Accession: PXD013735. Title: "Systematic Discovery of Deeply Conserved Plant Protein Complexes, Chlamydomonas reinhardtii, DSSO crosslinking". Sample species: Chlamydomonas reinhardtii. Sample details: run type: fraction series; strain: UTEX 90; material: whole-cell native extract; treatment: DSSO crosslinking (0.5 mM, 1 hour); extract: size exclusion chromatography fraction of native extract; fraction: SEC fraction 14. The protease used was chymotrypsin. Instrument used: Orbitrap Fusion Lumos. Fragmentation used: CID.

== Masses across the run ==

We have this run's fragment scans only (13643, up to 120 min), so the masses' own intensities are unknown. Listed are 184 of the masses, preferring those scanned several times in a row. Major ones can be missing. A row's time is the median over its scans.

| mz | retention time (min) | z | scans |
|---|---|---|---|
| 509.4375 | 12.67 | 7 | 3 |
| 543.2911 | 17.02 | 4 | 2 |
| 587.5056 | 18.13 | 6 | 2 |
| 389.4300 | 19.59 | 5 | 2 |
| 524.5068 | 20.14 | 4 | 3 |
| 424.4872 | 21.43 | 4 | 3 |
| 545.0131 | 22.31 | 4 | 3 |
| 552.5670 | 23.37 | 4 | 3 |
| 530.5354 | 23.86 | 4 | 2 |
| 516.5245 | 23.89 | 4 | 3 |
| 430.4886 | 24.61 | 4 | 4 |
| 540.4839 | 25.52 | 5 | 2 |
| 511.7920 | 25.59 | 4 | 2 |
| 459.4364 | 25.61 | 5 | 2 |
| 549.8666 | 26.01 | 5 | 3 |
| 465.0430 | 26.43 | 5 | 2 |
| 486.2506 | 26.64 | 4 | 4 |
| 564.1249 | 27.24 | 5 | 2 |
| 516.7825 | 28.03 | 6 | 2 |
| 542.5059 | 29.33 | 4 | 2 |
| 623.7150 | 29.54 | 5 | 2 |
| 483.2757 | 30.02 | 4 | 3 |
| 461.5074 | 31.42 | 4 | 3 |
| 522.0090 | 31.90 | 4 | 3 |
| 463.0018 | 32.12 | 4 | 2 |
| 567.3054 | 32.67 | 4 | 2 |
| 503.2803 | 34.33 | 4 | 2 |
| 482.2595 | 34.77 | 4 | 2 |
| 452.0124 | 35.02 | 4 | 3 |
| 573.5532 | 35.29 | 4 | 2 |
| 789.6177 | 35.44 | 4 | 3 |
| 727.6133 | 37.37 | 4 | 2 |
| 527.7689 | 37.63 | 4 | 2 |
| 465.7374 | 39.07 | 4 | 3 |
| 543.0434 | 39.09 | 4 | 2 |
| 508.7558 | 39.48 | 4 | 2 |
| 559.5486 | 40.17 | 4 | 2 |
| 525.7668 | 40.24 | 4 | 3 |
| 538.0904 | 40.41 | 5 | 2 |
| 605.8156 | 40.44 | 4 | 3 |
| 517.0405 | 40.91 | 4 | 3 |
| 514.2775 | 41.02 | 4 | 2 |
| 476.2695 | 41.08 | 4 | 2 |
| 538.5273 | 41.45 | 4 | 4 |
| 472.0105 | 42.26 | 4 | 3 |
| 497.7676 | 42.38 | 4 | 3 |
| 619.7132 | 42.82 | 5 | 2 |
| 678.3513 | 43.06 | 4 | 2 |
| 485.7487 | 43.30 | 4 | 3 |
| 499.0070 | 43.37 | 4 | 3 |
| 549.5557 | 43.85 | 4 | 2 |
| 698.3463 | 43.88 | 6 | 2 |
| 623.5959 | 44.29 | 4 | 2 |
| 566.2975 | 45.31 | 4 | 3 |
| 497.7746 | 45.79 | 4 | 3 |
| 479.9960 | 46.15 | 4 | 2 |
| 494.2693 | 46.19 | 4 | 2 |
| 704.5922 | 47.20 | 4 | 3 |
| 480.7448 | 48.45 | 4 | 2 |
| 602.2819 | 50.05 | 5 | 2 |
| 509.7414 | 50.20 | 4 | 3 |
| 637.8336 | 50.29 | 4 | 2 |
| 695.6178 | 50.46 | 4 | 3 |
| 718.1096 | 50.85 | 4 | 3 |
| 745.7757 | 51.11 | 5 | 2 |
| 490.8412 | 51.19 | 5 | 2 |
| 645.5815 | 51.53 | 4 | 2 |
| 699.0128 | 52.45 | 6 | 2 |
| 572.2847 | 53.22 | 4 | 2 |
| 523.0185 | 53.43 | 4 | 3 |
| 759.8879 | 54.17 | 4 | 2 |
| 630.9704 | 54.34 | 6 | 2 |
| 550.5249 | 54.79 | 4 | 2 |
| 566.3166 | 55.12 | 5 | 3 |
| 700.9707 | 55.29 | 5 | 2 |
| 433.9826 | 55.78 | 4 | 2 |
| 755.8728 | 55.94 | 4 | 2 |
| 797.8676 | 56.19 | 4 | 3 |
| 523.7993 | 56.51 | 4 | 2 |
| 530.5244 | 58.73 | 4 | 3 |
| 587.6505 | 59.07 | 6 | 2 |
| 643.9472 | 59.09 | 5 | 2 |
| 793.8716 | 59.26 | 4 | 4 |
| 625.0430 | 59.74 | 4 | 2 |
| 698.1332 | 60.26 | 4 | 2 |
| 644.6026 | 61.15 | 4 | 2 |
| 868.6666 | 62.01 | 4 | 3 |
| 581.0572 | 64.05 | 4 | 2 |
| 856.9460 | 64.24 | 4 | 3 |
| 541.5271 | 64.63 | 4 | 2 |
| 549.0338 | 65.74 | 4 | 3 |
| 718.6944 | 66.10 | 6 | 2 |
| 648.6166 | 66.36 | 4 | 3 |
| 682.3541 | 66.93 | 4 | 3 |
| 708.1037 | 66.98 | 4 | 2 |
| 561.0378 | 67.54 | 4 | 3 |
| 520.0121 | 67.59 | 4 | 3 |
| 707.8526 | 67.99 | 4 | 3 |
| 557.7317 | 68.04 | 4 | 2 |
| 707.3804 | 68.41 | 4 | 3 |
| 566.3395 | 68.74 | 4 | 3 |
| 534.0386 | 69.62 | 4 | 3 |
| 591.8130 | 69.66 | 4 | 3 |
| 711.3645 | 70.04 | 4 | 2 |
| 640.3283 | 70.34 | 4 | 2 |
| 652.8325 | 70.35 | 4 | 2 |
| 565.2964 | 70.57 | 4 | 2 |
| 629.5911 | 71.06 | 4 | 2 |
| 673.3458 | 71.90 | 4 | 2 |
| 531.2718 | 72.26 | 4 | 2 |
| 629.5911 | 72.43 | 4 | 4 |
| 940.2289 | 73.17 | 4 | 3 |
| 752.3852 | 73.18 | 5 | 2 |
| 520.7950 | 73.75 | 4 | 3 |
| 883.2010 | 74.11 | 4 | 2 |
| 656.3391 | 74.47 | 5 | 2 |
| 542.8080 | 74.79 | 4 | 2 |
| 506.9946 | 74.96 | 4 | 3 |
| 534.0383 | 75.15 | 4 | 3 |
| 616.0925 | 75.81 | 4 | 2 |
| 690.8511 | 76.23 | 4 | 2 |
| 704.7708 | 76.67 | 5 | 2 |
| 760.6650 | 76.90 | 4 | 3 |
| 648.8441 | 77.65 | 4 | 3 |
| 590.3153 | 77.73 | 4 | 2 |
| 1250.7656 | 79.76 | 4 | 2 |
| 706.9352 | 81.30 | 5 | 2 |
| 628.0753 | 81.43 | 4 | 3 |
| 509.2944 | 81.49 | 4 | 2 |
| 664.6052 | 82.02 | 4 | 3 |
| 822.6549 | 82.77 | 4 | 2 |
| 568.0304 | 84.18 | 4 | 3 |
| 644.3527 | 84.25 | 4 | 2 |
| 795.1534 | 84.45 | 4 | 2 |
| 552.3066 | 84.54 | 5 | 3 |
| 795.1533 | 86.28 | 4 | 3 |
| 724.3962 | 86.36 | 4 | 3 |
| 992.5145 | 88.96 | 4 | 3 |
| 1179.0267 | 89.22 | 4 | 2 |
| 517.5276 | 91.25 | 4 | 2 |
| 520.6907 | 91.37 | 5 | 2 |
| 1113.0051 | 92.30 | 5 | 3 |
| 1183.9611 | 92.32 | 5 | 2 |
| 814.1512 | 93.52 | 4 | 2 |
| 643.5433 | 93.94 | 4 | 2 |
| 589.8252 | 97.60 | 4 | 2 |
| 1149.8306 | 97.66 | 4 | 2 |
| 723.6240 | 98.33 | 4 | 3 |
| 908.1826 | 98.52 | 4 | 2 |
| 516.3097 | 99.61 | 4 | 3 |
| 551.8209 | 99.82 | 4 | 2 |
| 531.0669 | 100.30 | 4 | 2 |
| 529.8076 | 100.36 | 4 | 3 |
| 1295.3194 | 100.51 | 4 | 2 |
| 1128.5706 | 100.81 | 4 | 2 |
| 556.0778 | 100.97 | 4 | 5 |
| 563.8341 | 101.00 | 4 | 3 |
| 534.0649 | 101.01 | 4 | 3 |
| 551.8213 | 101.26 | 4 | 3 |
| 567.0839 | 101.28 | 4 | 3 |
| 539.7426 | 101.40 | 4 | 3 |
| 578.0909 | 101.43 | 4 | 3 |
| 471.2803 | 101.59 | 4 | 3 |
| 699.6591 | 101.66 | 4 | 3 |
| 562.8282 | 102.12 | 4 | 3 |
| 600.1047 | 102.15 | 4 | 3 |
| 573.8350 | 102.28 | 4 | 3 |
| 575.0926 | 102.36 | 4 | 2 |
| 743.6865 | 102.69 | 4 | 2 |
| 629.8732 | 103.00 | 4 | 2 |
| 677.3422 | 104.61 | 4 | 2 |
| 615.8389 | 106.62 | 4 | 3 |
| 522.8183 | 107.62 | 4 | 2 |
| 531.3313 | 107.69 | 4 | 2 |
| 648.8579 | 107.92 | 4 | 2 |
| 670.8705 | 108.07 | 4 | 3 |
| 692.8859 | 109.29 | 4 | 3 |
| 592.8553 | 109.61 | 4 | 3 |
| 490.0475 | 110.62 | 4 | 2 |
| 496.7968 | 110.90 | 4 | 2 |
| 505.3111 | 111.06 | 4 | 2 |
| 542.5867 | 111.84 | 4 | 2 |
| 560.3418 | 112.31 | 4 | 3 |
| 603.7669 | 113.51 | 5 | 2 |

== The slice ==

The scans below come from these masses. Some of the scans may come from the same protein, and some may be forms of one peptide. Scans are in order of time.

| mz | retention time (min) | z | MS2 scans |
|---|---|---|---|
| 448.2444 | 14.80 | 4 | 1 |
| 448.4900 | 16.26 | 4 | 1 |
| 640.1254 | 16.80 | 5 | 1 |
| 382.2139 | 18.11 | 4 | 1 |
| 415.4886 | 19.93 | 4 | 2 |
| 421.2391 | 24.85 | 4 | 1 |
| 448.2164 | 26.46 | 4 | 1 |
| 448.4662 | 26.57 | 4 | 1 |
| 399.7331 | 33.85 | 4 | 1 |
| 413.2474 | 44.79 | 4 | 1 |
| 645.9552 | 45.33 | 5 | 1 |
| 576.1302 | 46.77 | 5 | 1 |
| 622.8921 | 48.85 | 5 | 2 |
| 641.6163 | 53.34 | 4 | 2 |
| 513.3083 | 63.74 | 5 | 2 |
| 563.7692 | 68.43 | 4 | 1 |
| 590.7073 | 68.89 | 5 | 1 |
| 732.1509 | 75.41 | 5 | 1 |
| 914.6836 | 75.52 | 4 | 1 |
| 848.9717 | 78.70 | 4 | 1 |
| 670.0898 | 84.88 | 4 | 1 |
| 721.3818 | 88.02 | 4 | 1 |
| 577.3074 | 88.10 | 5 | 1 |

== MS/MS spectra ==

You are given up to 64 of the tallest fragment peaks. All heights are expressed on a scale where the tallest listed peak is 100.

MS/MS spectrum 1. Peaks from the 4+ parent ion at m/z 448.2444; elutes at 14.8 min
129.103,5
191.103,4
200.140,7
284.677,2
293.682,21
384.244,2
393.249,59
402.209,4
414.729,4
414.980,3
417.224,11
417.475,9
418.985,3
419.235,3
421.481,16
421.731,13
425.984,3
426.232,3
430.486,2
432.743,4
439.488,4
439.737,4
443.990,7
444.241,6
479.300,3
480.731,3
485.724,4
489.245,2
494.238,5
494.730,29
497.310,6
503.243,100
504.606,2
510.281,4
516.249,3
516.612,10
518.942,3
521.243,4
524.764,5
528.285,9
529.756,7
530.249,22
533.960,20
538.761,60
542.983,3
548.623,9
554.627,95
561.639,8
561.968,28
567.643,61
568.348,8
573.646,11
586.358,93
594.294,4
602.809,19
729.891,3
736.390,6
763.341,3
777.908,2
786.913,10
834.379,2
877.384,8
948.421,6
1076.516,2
Call: KNGFREGSEAKPKVATA
Est. probability: 0.99
From: Ribosomal protein L37 (CHLRE_10g430400v5, A8IBG1)
Assignments: 191.103 [y2 +TA] | 586.358 [y6] | 293.682 [y6^2] | 393.249 [y8^2 +AK] | 516.612 [y15^3] | 554.627 [y16^3 +N] | 503.243 [b9^2] | 1076.516 [b10 +A] | 538.761 [b10^2] | 602.809 [b11^2 +K] | 402.209 [b11^3] | 510.281 [b14^3 +PKV] | 533.960 [b15^3 +A] | 567.643 [b16^3 +T] | 568.348 [y6-H2O] | 284.677 [y6-H2O^2] | 384.244 [y8-H2O^2] | 494.238 [b9-H2O^2] | 494.730 [b9-NH3^2] | 529.756 [b10-H2O^2] | 530.249 [b10-NH3^2] | 594.294 [b11-NH3^2] | 443.990 [p-NH3^4] | 200.140 [int. AK] | 497.310 [int. PKVAT] | 444.241 [p-NH3^4 iso1]

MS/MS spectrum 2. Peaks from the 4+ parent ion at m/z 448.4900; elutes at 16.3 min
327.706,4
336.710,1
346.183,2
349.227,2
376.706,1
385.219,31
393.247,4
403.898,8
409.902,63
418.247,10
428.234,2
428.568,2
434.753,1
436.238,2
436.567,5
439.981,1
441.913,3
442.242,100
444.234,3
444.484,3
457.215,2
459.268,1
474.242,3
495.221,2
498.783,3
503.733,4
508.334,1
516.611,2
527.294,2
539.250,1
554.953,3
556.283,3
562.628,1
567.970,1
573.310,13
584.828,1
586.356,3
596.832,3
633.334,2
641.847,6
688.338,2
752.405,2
Compared with scan 1, the neutral mass is about 0.98 Da heavier. Shared peaks include that scan's y6, y8^2 and y15^3. Shifted by that mass, divided by the ion's charge: that scan's b9^2 to 503.733, b10^2 to 539.250, b16^3 to 567.970, y16^3 to 554.953.
Call: KN(deam)GFREGSEAKPKVATA
Est. probability: 0.65
From: Ribosomal protein L37 (CHLRE_10g430400v5, A8IBG1), if the peptide is right
Assignments: 586.356 [y6] | 393.247 [y8^2 +AK] | 516.611 [y15^3] | 554.953 [y16^3 +N(deam)] | 503.733 [b9^2] | 539.250 [b10^2 +A] | 567.970 [b16^3] | 495.221 [b9-NH3^2] | 444.234 [p-NH3^4] | 444.484 [p-NH3^4 iso1]

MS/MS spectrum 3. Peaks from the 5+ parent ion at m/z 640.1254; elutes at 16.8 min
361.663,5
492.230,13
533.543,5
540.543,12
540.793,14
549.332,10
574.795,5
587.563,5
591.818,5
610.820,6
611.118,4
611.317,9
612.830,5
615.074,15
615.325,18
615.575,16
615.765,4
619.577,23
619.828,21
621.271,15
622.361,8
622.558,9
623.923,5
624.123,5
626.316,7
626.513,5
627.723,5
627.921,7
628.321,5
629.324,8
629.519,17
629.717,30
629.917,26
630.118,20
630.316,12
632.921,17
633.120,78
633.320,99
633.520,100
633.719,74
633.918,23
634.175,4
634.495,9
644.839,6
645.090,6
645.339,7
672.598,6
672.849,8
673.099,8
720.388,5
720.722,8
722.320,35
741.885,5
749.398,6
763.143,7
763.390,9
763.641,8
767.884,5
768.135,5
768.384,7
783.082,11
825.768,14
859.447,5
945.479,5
Call: KAKLALKEGSRDSADKDM(ox)VVSTQTEEKSE
Est. probability: 0.80
From: Uncharacterized protein (CHLRE_07g352850v5, A8IUC3), if the peptide is right
Assignments: 492.230 [y4] | 621.271 [y5 +E] | 722.320 [y6 +T] | 361.663 [y6^2] | 720.388 [b20^3] | 749.398 [b21^3 +S] | 783.082 [b22^3 +T] | 825.768 [b23^3 +Q] | 859.447 [b24^3 +T] | 945.479 [b26^3 +EE] | 720.722 [b20^3 iso1]

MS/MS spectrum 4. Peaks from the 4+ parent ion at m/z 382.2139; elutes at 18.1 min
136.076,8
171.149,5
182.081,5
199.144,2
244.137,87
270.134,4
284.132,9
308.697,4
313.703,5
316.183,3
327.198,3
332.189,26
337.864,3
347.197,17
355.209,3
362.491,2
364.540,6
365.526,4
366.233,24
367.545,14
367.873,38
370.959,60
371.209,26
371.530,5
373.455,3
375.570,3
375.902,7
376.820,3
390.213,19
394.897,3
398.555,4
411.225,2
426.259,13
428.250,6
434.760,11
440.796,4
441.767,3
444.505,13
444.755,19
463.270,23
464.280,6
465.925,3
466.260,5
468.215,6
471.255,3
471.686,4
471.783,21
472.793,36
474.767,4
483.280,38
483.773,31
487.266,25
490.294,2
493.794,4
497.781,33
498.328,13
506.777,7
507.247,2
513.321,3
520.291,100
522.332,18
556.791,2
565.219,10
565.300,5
Call: LLRRSNAGGNPGKW
Est. probability: 0.90
From: Nudix hydrolase domain-containing protein (CHLRE_12g551800v5, A0A2K3D649)
Assignments: 390.213 [y3 +GKW] | 487.266 [y4 +P] | 244.137 [y4^2] | 434.760 [b8^2] | 463.270 [b9^2 +G] | 520.291 [b10^2 +N] | 347.197 [b10^3] | 398.555 [b12^3 +PG]

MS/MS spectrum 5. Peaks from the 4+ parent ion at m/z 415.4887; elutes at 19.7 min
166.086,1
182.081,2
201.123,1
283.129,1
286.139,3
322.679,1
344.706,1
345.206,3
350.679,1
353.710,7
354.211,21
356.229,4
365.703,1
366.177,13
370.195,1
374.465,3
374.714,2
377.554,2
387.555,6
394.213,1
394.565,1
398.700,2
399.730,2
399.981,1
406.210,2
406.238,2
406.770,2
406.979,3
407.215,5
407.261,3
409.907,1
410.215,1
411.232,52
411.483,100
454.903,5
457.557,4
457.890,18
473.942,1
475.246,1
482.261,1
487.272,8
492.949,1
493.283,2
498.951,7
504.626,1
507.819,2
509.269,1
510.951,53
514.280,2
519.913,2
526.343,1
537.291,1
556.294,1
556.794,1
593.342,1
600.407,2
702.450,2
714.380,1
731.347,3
Call: KAAVERRPELSKAGF
Est. probability: 0.85
From: Saccharopine dehydrogenase NADP binding domain-containing protein (CHLRE_16g666050v5, A8JF72)
Assignments: 166.086 [y1 +F] | 509.269 [y5] | 387.555 [y10^3] | 487.272 [y13^3 +AVE] | 365.703 [y13^4] | 510.951 [y14^3 +A] | 482.261 [b5-NH3] | 411.232 [p-NH3^4] | 411.483 [p-NH3^4 iso1]

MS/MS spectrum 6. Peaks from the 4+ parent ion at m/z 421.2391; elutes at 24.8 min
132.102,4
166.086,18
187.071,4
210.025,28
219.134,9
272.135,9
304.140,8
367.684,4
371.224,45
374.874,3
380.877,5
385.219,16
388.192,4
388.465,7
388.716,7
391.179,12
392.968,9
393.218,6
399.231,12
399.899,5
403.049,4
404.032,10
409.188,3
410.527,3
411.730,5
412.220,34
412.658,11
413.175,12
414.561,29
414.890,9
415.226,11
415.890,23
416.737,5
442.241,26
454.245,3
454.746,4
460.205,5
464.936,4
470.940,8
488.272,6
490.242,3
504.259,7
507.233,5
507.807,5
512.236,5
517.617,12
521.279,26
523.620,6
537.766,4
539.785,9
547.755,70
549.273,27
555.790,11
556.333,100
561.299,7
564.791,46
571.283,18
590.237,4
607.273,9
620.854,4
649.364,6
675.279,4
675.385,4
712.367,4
Call: RDIGEPIKRRAEEL
Est. probability: 0.90
From: Uncharacterized protein (CHLRE_10g439900v5, A0A2K3DAF7)
Assignments: 132.102 [y1 +L] | 507.807 [y8^2] | 556.333 [y9^2 +P] | 371.224 [y9^3] | 620.854 [y10^2 +E] | 649.364 [y11^2 +G] | 470.940 [y12^3 +I] | 272.135 [b2 +RD] | 385.219 [b3 +I] | 442.241 [b4 +G] | 571.283 [b5 +E] | 517.617 [b13^3] | 416.737 [p-H2O^4]

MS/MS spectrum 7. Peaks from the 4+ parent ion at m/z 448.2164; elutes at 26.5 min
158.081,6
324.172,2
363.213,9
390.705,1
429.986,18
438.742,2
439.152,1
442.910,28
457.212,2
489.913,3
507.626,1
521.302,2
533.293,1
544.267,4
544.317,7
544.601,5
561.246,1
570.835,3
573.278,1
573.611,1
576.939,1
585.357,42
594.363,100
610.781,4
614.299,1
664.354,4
Call: RDYQDEKADVIM(ox)KY
Est. probability: 0.90
From: Uncharacterized protein (CHLRE_02g103550v5, A8I4H4)
Assignments: 457.212 [y3 +M(ox)KY] | 614.299 [y10^2] | 561.246 [b9^2] | 610.781 [b10^2 +V]

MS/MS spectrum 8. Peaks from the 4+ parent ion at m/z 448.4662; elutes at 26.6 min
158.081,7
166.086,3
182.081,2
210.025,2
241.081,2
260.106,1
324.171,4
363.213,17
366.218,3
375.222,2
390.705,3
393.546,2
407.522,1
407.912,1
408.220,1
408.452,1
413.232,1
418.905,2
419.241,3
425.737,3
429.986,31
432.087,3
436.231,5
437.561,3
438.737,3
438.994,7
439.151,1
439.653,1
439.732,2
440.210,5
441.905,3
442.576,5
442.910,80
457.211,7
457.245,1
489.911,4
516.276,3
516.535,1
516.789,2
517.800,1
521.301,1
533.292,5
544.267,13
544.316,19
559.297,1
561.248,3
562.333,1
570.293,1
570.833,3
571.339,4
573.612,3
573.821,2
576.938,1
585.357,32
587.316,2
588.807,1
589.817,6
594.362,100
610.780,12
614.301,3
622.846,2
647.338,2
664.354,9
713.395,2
Call: RDYQDEKADVIM(ox)KY as its M+1 isotope
Est. probability: 0.55
From: Uncharacterized protein (CHLRE_02g103550v5, A8I4H4), if the peptide is right
Assignments: 182.081 [y1 +Y] | 457.211 [y3 +M(ox)K] | 570.293 [y4 +I] | 614.301 [y10^2] | 561.248 [b9^2] | 610.780 [b10^2 +V] | 407.522 [b10^3]

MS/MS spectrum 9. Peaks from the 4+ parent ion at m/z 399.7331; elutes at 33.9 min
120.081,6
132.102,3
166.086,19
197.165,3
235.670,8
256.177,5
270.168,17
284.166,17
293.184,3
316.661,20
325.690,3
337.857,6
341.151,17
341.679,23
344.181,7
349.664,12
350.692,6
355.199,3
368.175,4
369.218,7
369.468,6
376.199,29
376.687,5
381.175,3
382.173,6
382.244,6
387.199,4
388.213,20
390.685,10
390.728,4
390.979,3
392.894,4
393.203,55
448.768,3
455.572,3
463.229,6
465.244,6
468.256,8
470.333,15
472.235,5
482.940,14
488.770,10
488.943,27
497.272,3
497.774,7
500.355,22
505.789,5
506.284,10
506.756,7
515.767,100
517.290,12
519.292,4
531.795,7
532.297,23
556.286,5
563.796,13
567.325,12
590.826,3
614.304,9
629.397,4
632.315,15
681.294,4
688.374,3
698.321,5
Call: ARAAGEKVLDDPKLL
Est. probability: 0.90
From: Ribosomal RNA-processing protein 14/surfeit locus protein 6 C-terminal domain-containing protein (CHLRE_02g082300v5, A0A2K3E0K0)
Assignments: 132.102 [y1 +L] | 470.333 [y4 +PKL] | 235.670 [y4^2] | 293.184 [y5^2 +D] | 556.286 [b6] | 448.768 [b9^2 +KVL] | 506.284 [b10^2 +D] | 337.857 [b10^3] | 563.796 [b11^2 +D] | 376.199 [b11^3] | 488.943 [b14^3 +PKL] | 497.774 [b10-NH3^2]

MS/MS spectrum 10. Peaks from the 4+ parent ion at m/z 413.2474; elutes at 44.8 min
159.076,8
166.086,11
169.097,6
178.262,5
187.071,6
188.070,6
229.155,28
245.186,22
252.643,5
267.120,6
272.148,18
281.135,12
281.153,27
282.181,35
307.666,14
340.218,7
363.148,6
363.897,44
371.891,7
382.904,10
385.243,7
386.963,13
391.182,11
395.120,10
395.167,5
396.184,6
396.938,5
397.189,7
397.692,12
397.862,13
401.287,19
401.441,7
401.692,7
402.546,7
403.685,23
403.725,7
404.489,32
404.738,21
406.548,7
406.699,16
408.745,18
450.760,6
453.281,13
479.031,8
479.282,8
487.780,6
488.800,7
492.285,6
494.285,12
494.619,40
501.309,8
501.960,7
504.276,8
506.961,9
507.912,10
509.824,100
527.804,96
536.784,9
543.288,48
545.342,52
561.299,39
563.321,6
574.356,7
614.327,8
Call: KGKLHLIDLAGSERL
Est. probability: 0.90
From: Kinesin-like protein (CHLRE_03g145107v5, A0A2K3DV85)
Assignments: 504.276 [y4] | 252.643 [y4^2] | 561.299 [y5 +G] | 281.153 [y5^2] | 453.281 [b8^2] | 509.824 [b9^2 +L] | 340.218 [b9^3] | 545.342 [b10^2 +A] | 363.897 [b10^3] | 382.904 [b11^3 +G] | 506.961 [b14^3 +SER] | 543.288 [y5-H2O] | 272.148 [y5-H2O^2] | 614.327 [y6-H2O] | 307.666 [y6-H2O^2] | 169.097 [b2-NH3] | 501.309 [b9-NH3^2] | 408.745 [p-H2O^4]

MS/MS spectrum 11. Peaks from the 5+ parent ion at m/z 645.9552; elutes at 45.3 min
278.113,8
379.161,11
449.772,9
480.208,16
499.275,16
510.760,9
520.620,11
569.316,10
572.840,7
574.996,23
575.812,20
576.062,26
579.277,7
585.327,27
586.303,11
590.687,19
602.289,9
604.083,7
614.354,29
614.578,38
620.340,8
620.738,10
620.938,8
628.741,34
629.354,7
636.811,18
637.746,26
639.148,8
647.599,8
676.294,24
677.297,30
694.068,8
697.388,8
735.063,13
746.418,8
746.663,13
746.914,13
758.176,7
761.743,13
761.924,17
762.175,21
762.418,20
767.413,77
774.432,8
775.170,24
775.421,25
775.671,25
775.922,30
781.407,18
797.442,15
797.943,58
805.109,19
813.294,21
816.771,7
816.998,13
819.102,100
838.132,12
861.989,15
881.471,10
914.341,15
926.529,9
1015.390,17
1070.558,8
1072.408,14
Call: KDNKEVVLPPISNRREVDFGPGVGRKGVY
Est. probability: 0.85
From: Saccharopine dehydrogenase NADP binding domain-containing protein (CHLRE_16g666050v5, A8JF72)
Assignments: 735.063 [y20^3] | 767.413 [y21^3 +P] | 805.109 [y22^3 +L] | 838.132 [y23^3 +V] | 620.340 [y28^5] | 926.529 [b8] | 697.388 [b18^3] | 816.771 [b22^3]

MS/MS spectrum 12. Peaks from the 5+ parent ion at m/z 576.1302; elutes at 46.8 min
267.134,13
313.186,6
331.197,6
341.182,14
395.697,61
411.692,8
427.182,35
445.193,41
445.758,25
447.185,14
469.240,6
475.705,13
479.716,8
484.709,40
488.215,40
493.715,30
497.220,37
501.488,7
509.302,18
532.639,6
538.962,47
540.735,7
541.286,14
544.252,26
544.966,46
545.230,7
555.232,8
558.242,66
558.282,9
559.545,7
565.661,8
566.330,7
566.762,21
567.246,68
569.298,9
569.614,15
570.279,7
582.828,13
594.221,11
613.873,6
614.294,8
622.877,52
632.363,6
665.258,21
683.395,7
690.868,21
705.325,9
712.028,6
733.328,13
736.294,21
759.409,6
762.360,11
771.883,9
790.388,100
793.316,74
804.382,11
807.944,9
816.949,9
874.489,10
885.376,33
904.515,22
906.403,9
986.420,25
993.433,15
Call: AKGLKPHQVATLPGGGTVLDRAVVQHNL
Est. probability: 0.55
From: COP9 signalosome complex subunit 4 (CHLRE_11g478240v5, A0A2K3D8I1), if the peptide is right
Assignments: 582.828 [y10^2] | 632.363 [y11^2 +V] | 816.949 [y16^2] | 544.966 [y16^3] | 566.330 [b11^2] | 622.877 [b12^2 +L] | 759.409 [y15-H2O^2] | 807.944 [y16-H2O^2] | 613.873 [b12-H2O^2]

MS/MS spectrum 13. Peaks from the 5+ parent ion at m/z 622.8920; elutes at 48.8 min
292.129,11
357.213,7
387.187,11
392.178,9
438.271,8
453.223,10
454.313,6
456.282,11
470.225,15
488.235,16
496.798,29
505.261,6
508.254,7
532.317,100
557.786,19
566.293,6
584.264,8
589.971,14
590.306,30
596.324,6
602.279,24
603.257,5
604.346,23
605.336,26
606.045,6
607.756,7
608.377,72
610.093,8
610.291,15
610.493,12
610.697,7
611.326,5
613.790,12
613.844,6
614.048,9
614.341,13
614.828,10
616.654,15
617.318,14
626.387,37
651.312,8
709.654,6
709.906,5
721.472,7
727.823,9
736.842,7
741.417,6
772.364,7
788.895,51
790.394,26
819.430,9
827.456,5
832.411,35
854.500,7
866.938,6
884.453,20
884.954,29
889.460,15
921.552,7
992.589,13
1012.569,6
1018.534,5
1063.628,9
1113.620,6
Call: GRFPKFGDEGSEM(ox)LADIRPNEDHGKEY
Est. probability: 0.60
From: Dynein, 70 kDa intermediate chain, flagellar outer arm (ODA6, P27766), if the peptide is right
Assignments: 453.223 [y11^3] | 736.842 [y12^2 +D] | 772.364 [y13^2 +A] | 727.823 [b13^2] | 613.790 [y10-H2O^2] | 610.093 [p-CH4SO^5] | 610.291 [p-CH4SO^5 iso1] | 610.493 [p-CH4SO^5 iso2] | 610.697 [p-CH4SO^5 iso3]

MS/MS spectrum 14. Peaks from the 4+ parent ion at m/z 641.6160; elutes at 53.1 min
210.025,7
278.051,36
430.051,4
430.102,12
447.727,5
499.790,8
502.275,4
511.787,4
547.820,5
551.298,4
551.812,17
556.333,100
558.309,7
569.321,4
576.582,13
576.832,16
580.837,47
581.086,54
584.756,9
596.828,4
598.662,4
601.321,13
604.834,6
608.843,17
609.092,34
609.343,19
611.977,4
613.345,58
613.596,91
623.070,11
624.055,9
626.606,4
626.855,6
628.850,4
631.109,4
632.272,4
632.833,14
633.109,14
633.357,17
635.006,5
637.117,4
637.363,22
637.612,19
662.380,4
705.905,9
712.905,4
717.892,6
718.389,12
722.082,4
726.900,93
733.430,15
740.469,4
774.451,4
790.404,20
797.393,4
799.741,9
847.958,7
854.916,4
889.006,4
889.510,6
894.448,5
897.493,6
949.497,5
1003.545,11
Call: KDRLQQLRDIGEPIKRRAEEL
Est. probability: 0.60
From: Uncharacterized protein (CHLRE_10g439900v5, A0A2K3DAF7), if the peptide is right
Assignments: 556.333 [y9^2] | 705.905 [y12^2 +IGE] | 722.082 [y18^3] | 580.837 [y19^4 +R] | 662.380 [b11^2] | 726.900 [b12^2 +E] | 547.820 [y9-NH3^2] | 889.006 [y15-H2O^2] | 889.510 [y15-NH3^2] | 717.892 [b12-H2O^2] | 718.389 [b12-NH3^2] | 637.117 [p-H2O^4] | 637.363 [p-NH3^4] | 581.086 [y19^4 iso1] | 637.612 [p-NH3^4 iso1]

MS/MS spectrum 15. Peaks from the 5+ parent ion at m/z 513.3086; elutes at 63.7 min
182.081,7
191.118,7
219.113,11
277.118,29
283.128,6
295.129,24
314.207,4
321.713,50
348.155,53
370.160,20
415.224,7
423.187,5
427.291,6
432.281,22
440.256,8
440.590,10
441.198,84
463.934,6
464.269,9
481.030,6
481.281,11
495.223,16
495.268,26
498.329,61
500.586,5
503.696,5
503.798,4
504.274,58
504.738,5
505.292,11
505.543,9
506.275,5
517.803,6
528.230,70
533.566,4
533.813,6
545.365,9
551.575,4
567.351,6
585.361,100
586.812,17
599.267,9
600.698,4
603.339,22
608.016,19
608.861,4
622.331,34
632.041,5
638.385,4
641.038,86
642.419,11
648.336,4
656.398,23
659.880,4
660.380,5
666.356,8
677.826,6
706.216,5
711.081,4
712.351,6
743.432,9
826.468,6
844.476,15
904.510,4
Call: none found

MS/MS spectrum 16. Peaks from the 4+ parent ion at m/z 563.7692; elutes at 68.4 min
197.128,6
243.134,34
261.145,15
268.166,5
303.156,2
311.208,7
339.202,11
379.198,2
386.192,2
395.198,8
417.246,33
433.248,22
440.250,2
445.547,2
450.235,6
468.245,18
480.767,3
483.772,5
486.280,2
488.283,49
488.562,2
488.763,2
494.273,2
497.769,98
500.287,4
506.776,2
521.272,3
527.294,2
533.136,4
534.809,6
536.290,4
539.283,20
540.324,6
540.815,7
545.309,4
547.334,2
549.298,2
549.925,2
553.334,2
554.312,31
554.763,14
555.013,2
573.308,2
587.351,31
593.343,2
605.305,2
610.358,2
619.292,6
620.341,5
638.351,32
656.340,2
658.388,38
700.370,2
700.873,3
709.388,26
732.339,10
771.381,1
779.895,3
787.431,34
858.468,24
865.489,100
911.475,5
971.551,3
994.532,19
Call: NNEHTDWRWLEVSHVSEL as its M+1 isotope
Est. probability: 0.35
From: Nudix hydrolase domain-containing protein (CHLRE_12g551800v5, A0A2K3D649), if the peptide is right
Assignments: 261.145 [y2 +EL] | 450.235 [y8^2] | 506.776 [y9^2 +L] | 243.134 [y2-H2O] | 994.532 [y9-H2O] | 497.769 [y9-H2O^2] | 732.339 [b11-H2O^2]

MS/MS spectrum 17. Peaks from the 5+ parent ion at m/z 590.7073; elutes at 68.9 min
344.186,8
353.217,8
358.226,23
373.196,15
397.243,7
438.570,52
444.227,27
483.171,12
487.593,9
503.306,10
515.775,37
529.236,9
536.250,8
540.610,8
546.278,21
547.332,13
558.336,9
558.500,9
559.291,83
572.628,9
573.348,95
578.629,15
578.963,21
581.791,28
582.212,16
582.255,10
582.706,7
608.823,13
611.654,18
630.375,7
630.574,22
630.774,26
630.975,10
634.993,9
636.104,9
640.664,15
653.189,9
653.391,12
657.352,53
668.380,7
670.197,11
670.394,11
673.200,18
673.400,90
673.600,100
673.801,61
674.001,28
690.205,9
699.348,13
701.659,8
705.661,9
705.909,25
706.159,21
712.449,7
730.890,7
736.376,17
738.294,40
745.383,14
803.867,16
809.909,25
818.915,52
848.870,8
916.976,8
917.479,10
Call: EQGLRTRFPQFEFPVSPGKPGQRSGF
Est. probability: 0.60
From: Phosphoglycerate mutase (CHLRE_06g293150v5, A0A2K3DQE1), if the peptide is right
Assignments: 515.775 [y10^2] | 344.186 [y10^3] | 559.291 [y11^2 +S] | 373.196 [y11^3] | 608.823 [y12^2 +V] | 657.352 [y13^2 +P] | 438.570 [y13^3] | 730.890 [y14^2 +F] | 487.593 [y14^3] | 745.383 [b12^2] | 818.915 [b13^2 +F] | 546.278 [b13^3] | 578.629 [b14^3 +P] | 916.976 [b15^2 +V] | 611.654 [b15^3] | 640.664 [b16^3 +S] | 736.376 [b12-H2O^2] | 809.909 [b13-H2O^2] | 578.963 [b14^3 iso1] | 917.479 [b15^2 iso1]

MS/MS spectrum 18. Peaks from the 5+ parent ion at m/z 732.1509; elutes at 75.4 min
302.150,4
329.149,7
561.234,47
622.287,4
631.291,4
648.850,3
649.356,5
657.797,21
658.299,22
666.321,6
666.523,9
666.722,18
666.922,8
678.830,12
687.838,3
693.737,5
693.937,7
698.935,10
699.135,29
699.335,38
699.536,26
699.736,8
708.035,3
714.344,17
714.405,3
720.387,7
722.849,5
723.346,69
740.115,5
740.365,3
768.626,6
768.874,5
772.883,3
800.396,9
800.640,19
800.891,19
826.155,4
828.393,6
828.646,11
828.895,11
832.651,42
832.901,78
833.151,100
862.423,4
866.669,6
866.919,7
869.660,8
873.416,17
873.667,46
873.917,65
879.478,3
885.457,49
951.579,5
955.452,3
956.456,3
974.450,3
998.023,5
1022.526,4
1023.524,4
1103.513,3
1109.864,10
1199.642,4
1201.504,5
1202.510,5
Call: not identified

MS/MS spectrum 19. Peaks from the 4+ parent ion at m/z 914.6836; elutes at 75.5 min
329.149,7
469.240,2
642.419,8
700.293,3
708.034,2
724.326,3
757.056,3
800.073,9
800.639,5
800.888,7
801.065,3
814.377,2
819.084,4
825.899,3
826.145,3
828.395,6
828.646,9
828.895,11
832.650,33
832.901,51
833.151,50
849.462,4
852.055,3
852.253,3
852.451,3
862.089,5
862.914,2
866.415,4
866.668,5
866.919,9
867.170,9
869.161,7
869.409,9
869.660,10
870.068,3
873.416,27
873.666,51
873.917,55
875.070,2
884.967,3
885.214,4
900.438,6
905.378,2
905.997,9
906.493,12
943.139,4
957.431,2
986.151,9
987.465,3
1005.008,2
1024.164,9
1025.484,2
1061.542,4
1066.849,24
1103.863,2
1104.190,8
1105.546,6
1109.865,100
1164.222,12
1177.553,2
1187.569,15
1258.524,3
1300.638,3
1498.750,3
Call: KQYGELPEHIRINDTDVIFEGEDKENQEYF
Est. probability: 0.90
From: Uncharacterized protein (CHLRE_02g103550v5, A8I4H4)
Assignments: 329.149 [y2 +YF] | 700.293 [y5 +NQE] | 957.431 [y7 +KE] | 1258.524 [y10 +GED] | 1005.008 [b17^2] | 1061.542 [b18^2 +I] | 708.034 [b18^3] | 757.056 [b19^3 +F] | 800.073 [b20^3 +E] | 819.084 [b21^3 +G] | 862.089 [b22^3 +E] | 900.438 [b23^3 +D] | 943.139 [b24^3 +K] | 986.151 [b25^3 +E] | 1024.164 [b26^3 +N] | 1066.849 [b27^3 +Q] | 1109.865 [b28^3 +E] | 1164.222 [b29^3 +Y]

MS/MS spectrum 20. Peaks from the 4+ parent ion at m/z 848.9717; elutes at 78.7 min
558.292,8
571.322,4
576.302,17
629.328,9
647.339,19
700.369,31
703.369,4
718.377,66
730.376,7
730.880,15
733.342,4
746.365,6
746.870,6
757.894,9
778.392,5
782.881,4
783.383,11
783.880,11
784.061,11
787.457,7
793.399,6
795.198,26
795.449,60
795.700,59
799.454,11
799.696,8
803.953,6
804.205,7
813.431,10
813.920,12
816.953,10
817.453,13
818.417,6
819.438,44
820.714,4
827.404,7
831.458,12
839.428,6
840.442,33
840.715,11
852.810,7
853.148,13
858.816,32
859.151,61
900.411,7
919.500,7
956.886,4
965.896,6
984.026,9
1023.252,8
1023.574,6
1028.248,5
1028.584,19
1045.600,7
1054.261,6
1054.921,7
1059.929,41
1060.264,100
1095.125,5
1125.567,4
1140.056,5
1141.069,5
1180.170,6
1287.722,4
Call: NTPADVIGVRGSDVIIVGRGVIKAADPAAAAKQY
Est. probability: 0.60
From: Uridine 5'-monophosphate synthase (CHLRE_01g048950v5, A0A2K3E7W9), if the peptide is right
Assignments: 819.438 [y8] | 1059.929 [y32^3] | 795.198 [y32^4] | 1095.125 [b22^2] | 1287.722 [b26^2] | 858.816 [b26^3] | 1028.584 [b32^3] | 795.449 [y32^4 iso1] | 795.700 [y32^4 iso2] | 859.151 [b26^3 iso1] | 1060.264 [y32^3 iso1]

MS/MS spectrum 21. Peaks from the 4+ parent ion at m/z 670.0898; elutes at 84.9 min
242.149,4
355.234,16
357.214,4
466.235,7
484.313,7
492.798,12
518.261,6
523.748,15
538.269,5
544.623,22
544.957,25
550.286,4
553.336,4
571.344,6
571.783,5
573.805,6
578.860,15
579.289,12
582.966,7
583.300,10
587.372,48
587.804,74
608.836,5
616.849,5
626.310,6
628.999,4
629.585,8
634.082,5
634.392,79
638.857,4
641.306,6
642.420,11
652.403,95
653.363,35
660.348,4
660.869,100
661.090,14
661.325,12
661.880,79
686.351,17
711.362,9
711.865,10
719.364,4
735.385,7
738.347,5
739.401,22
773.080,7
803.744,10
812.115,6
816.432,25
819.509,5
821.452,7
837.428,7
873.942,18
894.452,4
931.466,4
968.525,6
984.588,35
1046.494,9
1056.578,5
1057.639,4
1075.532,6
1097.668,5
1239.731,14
Call: unassigned

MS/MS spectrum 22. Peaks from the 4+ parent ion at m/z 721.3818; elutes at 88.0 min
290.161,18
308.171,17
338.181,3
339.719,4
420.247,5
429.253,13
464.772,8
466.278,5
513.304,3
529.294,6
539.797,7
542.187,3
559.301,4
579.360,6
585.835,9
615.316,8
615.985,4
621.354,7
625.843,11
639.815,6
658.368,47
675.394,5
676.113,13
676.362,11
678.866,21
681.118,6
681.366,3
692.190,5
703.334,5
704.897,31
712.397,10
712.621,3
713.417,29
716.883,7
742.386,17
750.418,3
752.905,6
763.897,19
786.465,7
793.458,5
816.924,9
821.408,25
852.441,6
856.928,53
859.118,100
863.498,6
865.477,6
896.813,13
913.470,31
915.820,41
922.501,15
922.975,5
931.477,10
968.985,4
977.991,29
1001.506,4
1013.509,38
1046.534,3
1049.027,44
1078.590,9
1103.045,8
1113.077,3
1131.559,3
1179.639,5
Call: HGLPPGVKAAELADFEATGVEDVIKRY
Est. probability: 0.99
From: Uncharacterized protein (CHLRE_10g439900v5, A0A2K3DAF7)
Assignments: 338.181 [y2 +RY] | 466.278 [y3 +K] | 579.360 [y4 +I] | 339.719 [y5^2 +V] | 793.458 [y6 +D] | 922.501 [y7 +E] | 1078.590 [y9 +GV] | 539.797 [y9^2] | 1179.639 [y10 +T] | 625.843 [y11^2 +A] | 763.897 [y13^2 +FE] | 821.408 [y14^2 +D] | 856.928 [y15^2 +A] | 913.470 [y16^2 +L] | 977.991 [y17^2 +E] | 1013.509 [y18^2 +A] | 1049.027 [y19^2 +A] | 1113.077 [y20^2 +K] | 742.386 [y20^3] | 859.118 [y24^3] | 896.813 [y25^3 +L] | 915.820 [y26^3 +G] | 308.171 [b3 +HGL] | 559.301 [b6 +PPG] | 658.368 [b7 +V] | 786.465 [b8 +K] | 429.253 [b9^2 +A] | 464.772 [b10^2 +A] | 529.294 [b11^2 +E] | 585.835 [b12^2 +L] | 621.354 [b13^2 +A] | 678.866 [b14^2 +D] | 816.924 [b16^2 +FE] | 852.441 [b17^2 +A] | 931.477 [b19^2 +TG] | 1103.045 [b22^2 +VED] | 968.985 [y17-H2O^2] | 290.161 [b3-H2O] | 420.247 [b9-H2O^2] | 716.883 [p-H2O^4]

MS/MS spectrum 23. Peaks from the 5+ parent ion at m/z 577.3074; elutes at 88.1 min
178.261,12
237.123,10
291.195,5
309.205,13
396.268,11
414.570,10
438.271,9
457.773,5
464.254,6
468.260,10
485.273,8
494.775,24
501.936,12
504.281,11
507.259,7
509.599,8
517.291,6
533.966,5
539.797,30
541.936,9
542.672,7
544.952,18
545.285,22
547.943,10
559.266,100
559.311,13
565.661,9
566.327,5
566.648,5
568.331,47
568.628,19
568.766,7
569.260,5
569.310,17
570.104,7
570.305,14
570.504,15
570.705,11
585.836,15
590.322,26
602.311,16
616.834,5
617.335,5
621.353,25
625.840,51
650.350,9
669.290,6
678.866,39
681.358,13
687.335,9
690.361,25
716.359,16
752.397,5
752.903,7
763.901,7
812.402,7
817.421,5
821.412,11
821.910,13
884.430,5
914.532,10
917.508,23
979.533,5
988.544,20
Same neutral mass as scan 22, in a different charge state and at about the same time. Recurring here: that scan's b12^2, b13^2, b14^2, y9^2, y11^2, y13^2 and y14^2.
Call: HGLPPGVKAAELADFEATGVEDVIKRY
Est. probability: 0.90
From: Uncharacterized protein (CHLRE_10g439900v5, A0A2K3DAF7)
Assignments: 539.797 [y9^2] | 590.322 [y10^2 +T] | 625.840 [y11^2 +A] | 690.361 [y12^2 +E] | 763.901 [y13^2 +F] | 509.599 [y13^3] | 821.412 [y14^2 +D] | 547.943 [y14^3] | 585.836 [b12^2] | 621.353 [b13^2 +A] | 414.570 [b13^3] | 678.866 [b14^2 +D] | 752.397 [b15^2 +F] | 501.936 [b15^3] | 544.952 [b16^3 +E] | 568.628 [b17^3 +A] | 602.311 [b18^3 +T] | 616.834 [y11-H2O^2] | 681.358 [y12-H2O^2] | 812.402 [y14-H2O^2] | 545.285 [b16^3 iso1] | 617.335 [y11-H2O^2 iso1] | 752.903 [b15^2 iso1] | 821.910 [y14^2 iso1]

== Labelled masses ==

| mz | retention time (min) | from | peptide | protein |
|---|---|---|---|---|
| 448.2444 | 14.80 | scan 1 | KNGFREGSEAKPKVATA | Ribosomal protein L37 (A8IBG1) |
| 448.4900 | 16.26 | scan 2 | KN(deam)GFREGSEAKPKVATA (uncertain) | Ribosomal protein L37 (A8IBG1), if the peptide is right |
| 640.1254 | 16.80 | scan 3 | KAKLALKEGSRDSADKDM(ox)VVSTQTEEKSE (uncertain) | Uncharacterized protein (A8IUC3), if the peptide is right |
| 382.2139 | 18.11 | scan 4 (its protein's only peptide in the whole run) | LLRRSNAGGNPGKW | Nudix hydrolase domain-containing protein (A0A2K3D649) (rests on one peptide) |
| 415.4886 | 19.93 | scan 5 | KAAVERRPELSKAGF | Saccharopine dehydrogenase NADP binding domain-containing protein (A8JF72) |
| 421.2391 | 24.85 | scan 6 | RDIGEPIKRRAEEL | Uncharacterized protein (A0A2K3DAF7) |
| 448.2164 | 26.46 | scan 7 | RDYQDEKADVIM(ox)KY | Uncharacterized protein (A8I4H4) |
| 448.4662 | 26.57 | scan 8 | RDYQDEKADVIM(ox)KY as its M+1 isotope (uncertain) | Uncharacterized protein (A8I4H4), if the peptide is right |
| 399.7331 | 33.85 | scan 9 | ARAAGEKVLDDPKLL | Ribosomal RNA-processing protein 14/surfeit locus protein 6 C-terminal domain-containing protein (A0A2K3E0K0) |
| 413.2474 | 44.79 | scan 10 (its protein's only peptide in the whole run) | KGKLHLIDLAGSERL | Kinesin-like protein (A0A2K3DV85) (rests on one peptide) |
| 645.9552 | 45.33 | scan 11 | KDNKEVVLPPISNRREVDFGPGVGRKGVY | Saccharopine dehydrogenase NADP binding domain-containing protein (A8JF72) |
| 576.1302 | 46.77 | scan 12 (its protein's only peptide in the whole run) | AKGLKPHQVATLPGGGTVLDRAVVQHNL (uncertain) | COP9 signalosome complex subunit 4 (A0A2K3D8I1), if the peptide is right (rests on one peptide) |
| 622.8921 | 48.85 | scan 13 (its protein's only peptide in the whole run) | GRFPKFGDEGSEM(ox)LADIRPNEDHGKEY (uncertain) | ODA6, if the peptide is right (rests on one peptide) |
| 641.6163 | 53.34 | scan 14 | KDRLQQLRDIGEPIKRRAEEL (uncertain) | Uncharacterized protein (A0A2K3DAF7), if the peptide is right |
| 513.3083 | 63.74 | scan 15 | unlabelled | - |
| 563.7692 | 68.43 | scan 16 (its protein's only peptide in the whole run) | NNEHTDWRWLEVSHVSEL as its M+1 isotope (only a guess) | Nudix hydrolase domain-containing protein (A0A2K3D649), if the peptide is right (rests on one peptide) |
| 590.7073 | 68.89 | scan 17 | EQGLRTRFPQFEFPVSPGKPGQRSGF (uncertain) | Phosphoglycerate mutase (A0A2K3DQE1), if the peptide is right |
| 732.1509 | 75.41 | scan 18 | unlabelled | - |
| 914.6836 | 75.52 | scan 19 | KQYGELPEHIRINDTDVIFEGEDKENQEYF | Uncharacterized protein (A8I4H4) |
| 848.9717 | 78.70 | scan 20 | NTPADVIGVRGSDVIIVGRGVIKAADPAAAAKQY (uncertain) | Uridine 5'-monophosphate synthase (A0A2K3E7W9), if the peptide is right |
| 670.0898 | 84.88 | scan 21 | unlabelled | - |
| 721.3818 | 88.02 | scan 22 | HGLPPGVKAAELADFEATGVEDVIKRY | Uncharacterized protein (A0A2K3DAF7) |
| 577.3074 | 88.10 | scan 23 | HGLPPGVKAAELADFEATGVEDVIKRY | Uncharacterized protein (A0A2K3DAF7) |

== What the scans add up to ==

- Scans 5 and 11: 2 peptides of Saccharopine dehydrogenase NADP binding domain-containing protein (CHLRE_16g666050v5, A8JF72). These scans cover residues 82-96 and 251-279 of its 448 residues.
- Scans 6, 22 and 23: 2 peptides of Uncharacterized protein (CHLRE_10g439900v5, A0A2K3DAF7). These scans cover residues 499-525 and 822-835 of its 1124 residues. Scan 14 may belong here too.
- Scans 7 and 19: 2 peptides of Uncharacterized protein (CHLRE_02g103550v5, A8I4H4). These scans cover residues 82-95 and 104-133 of its 141 residues. Scan 8 may belong here too.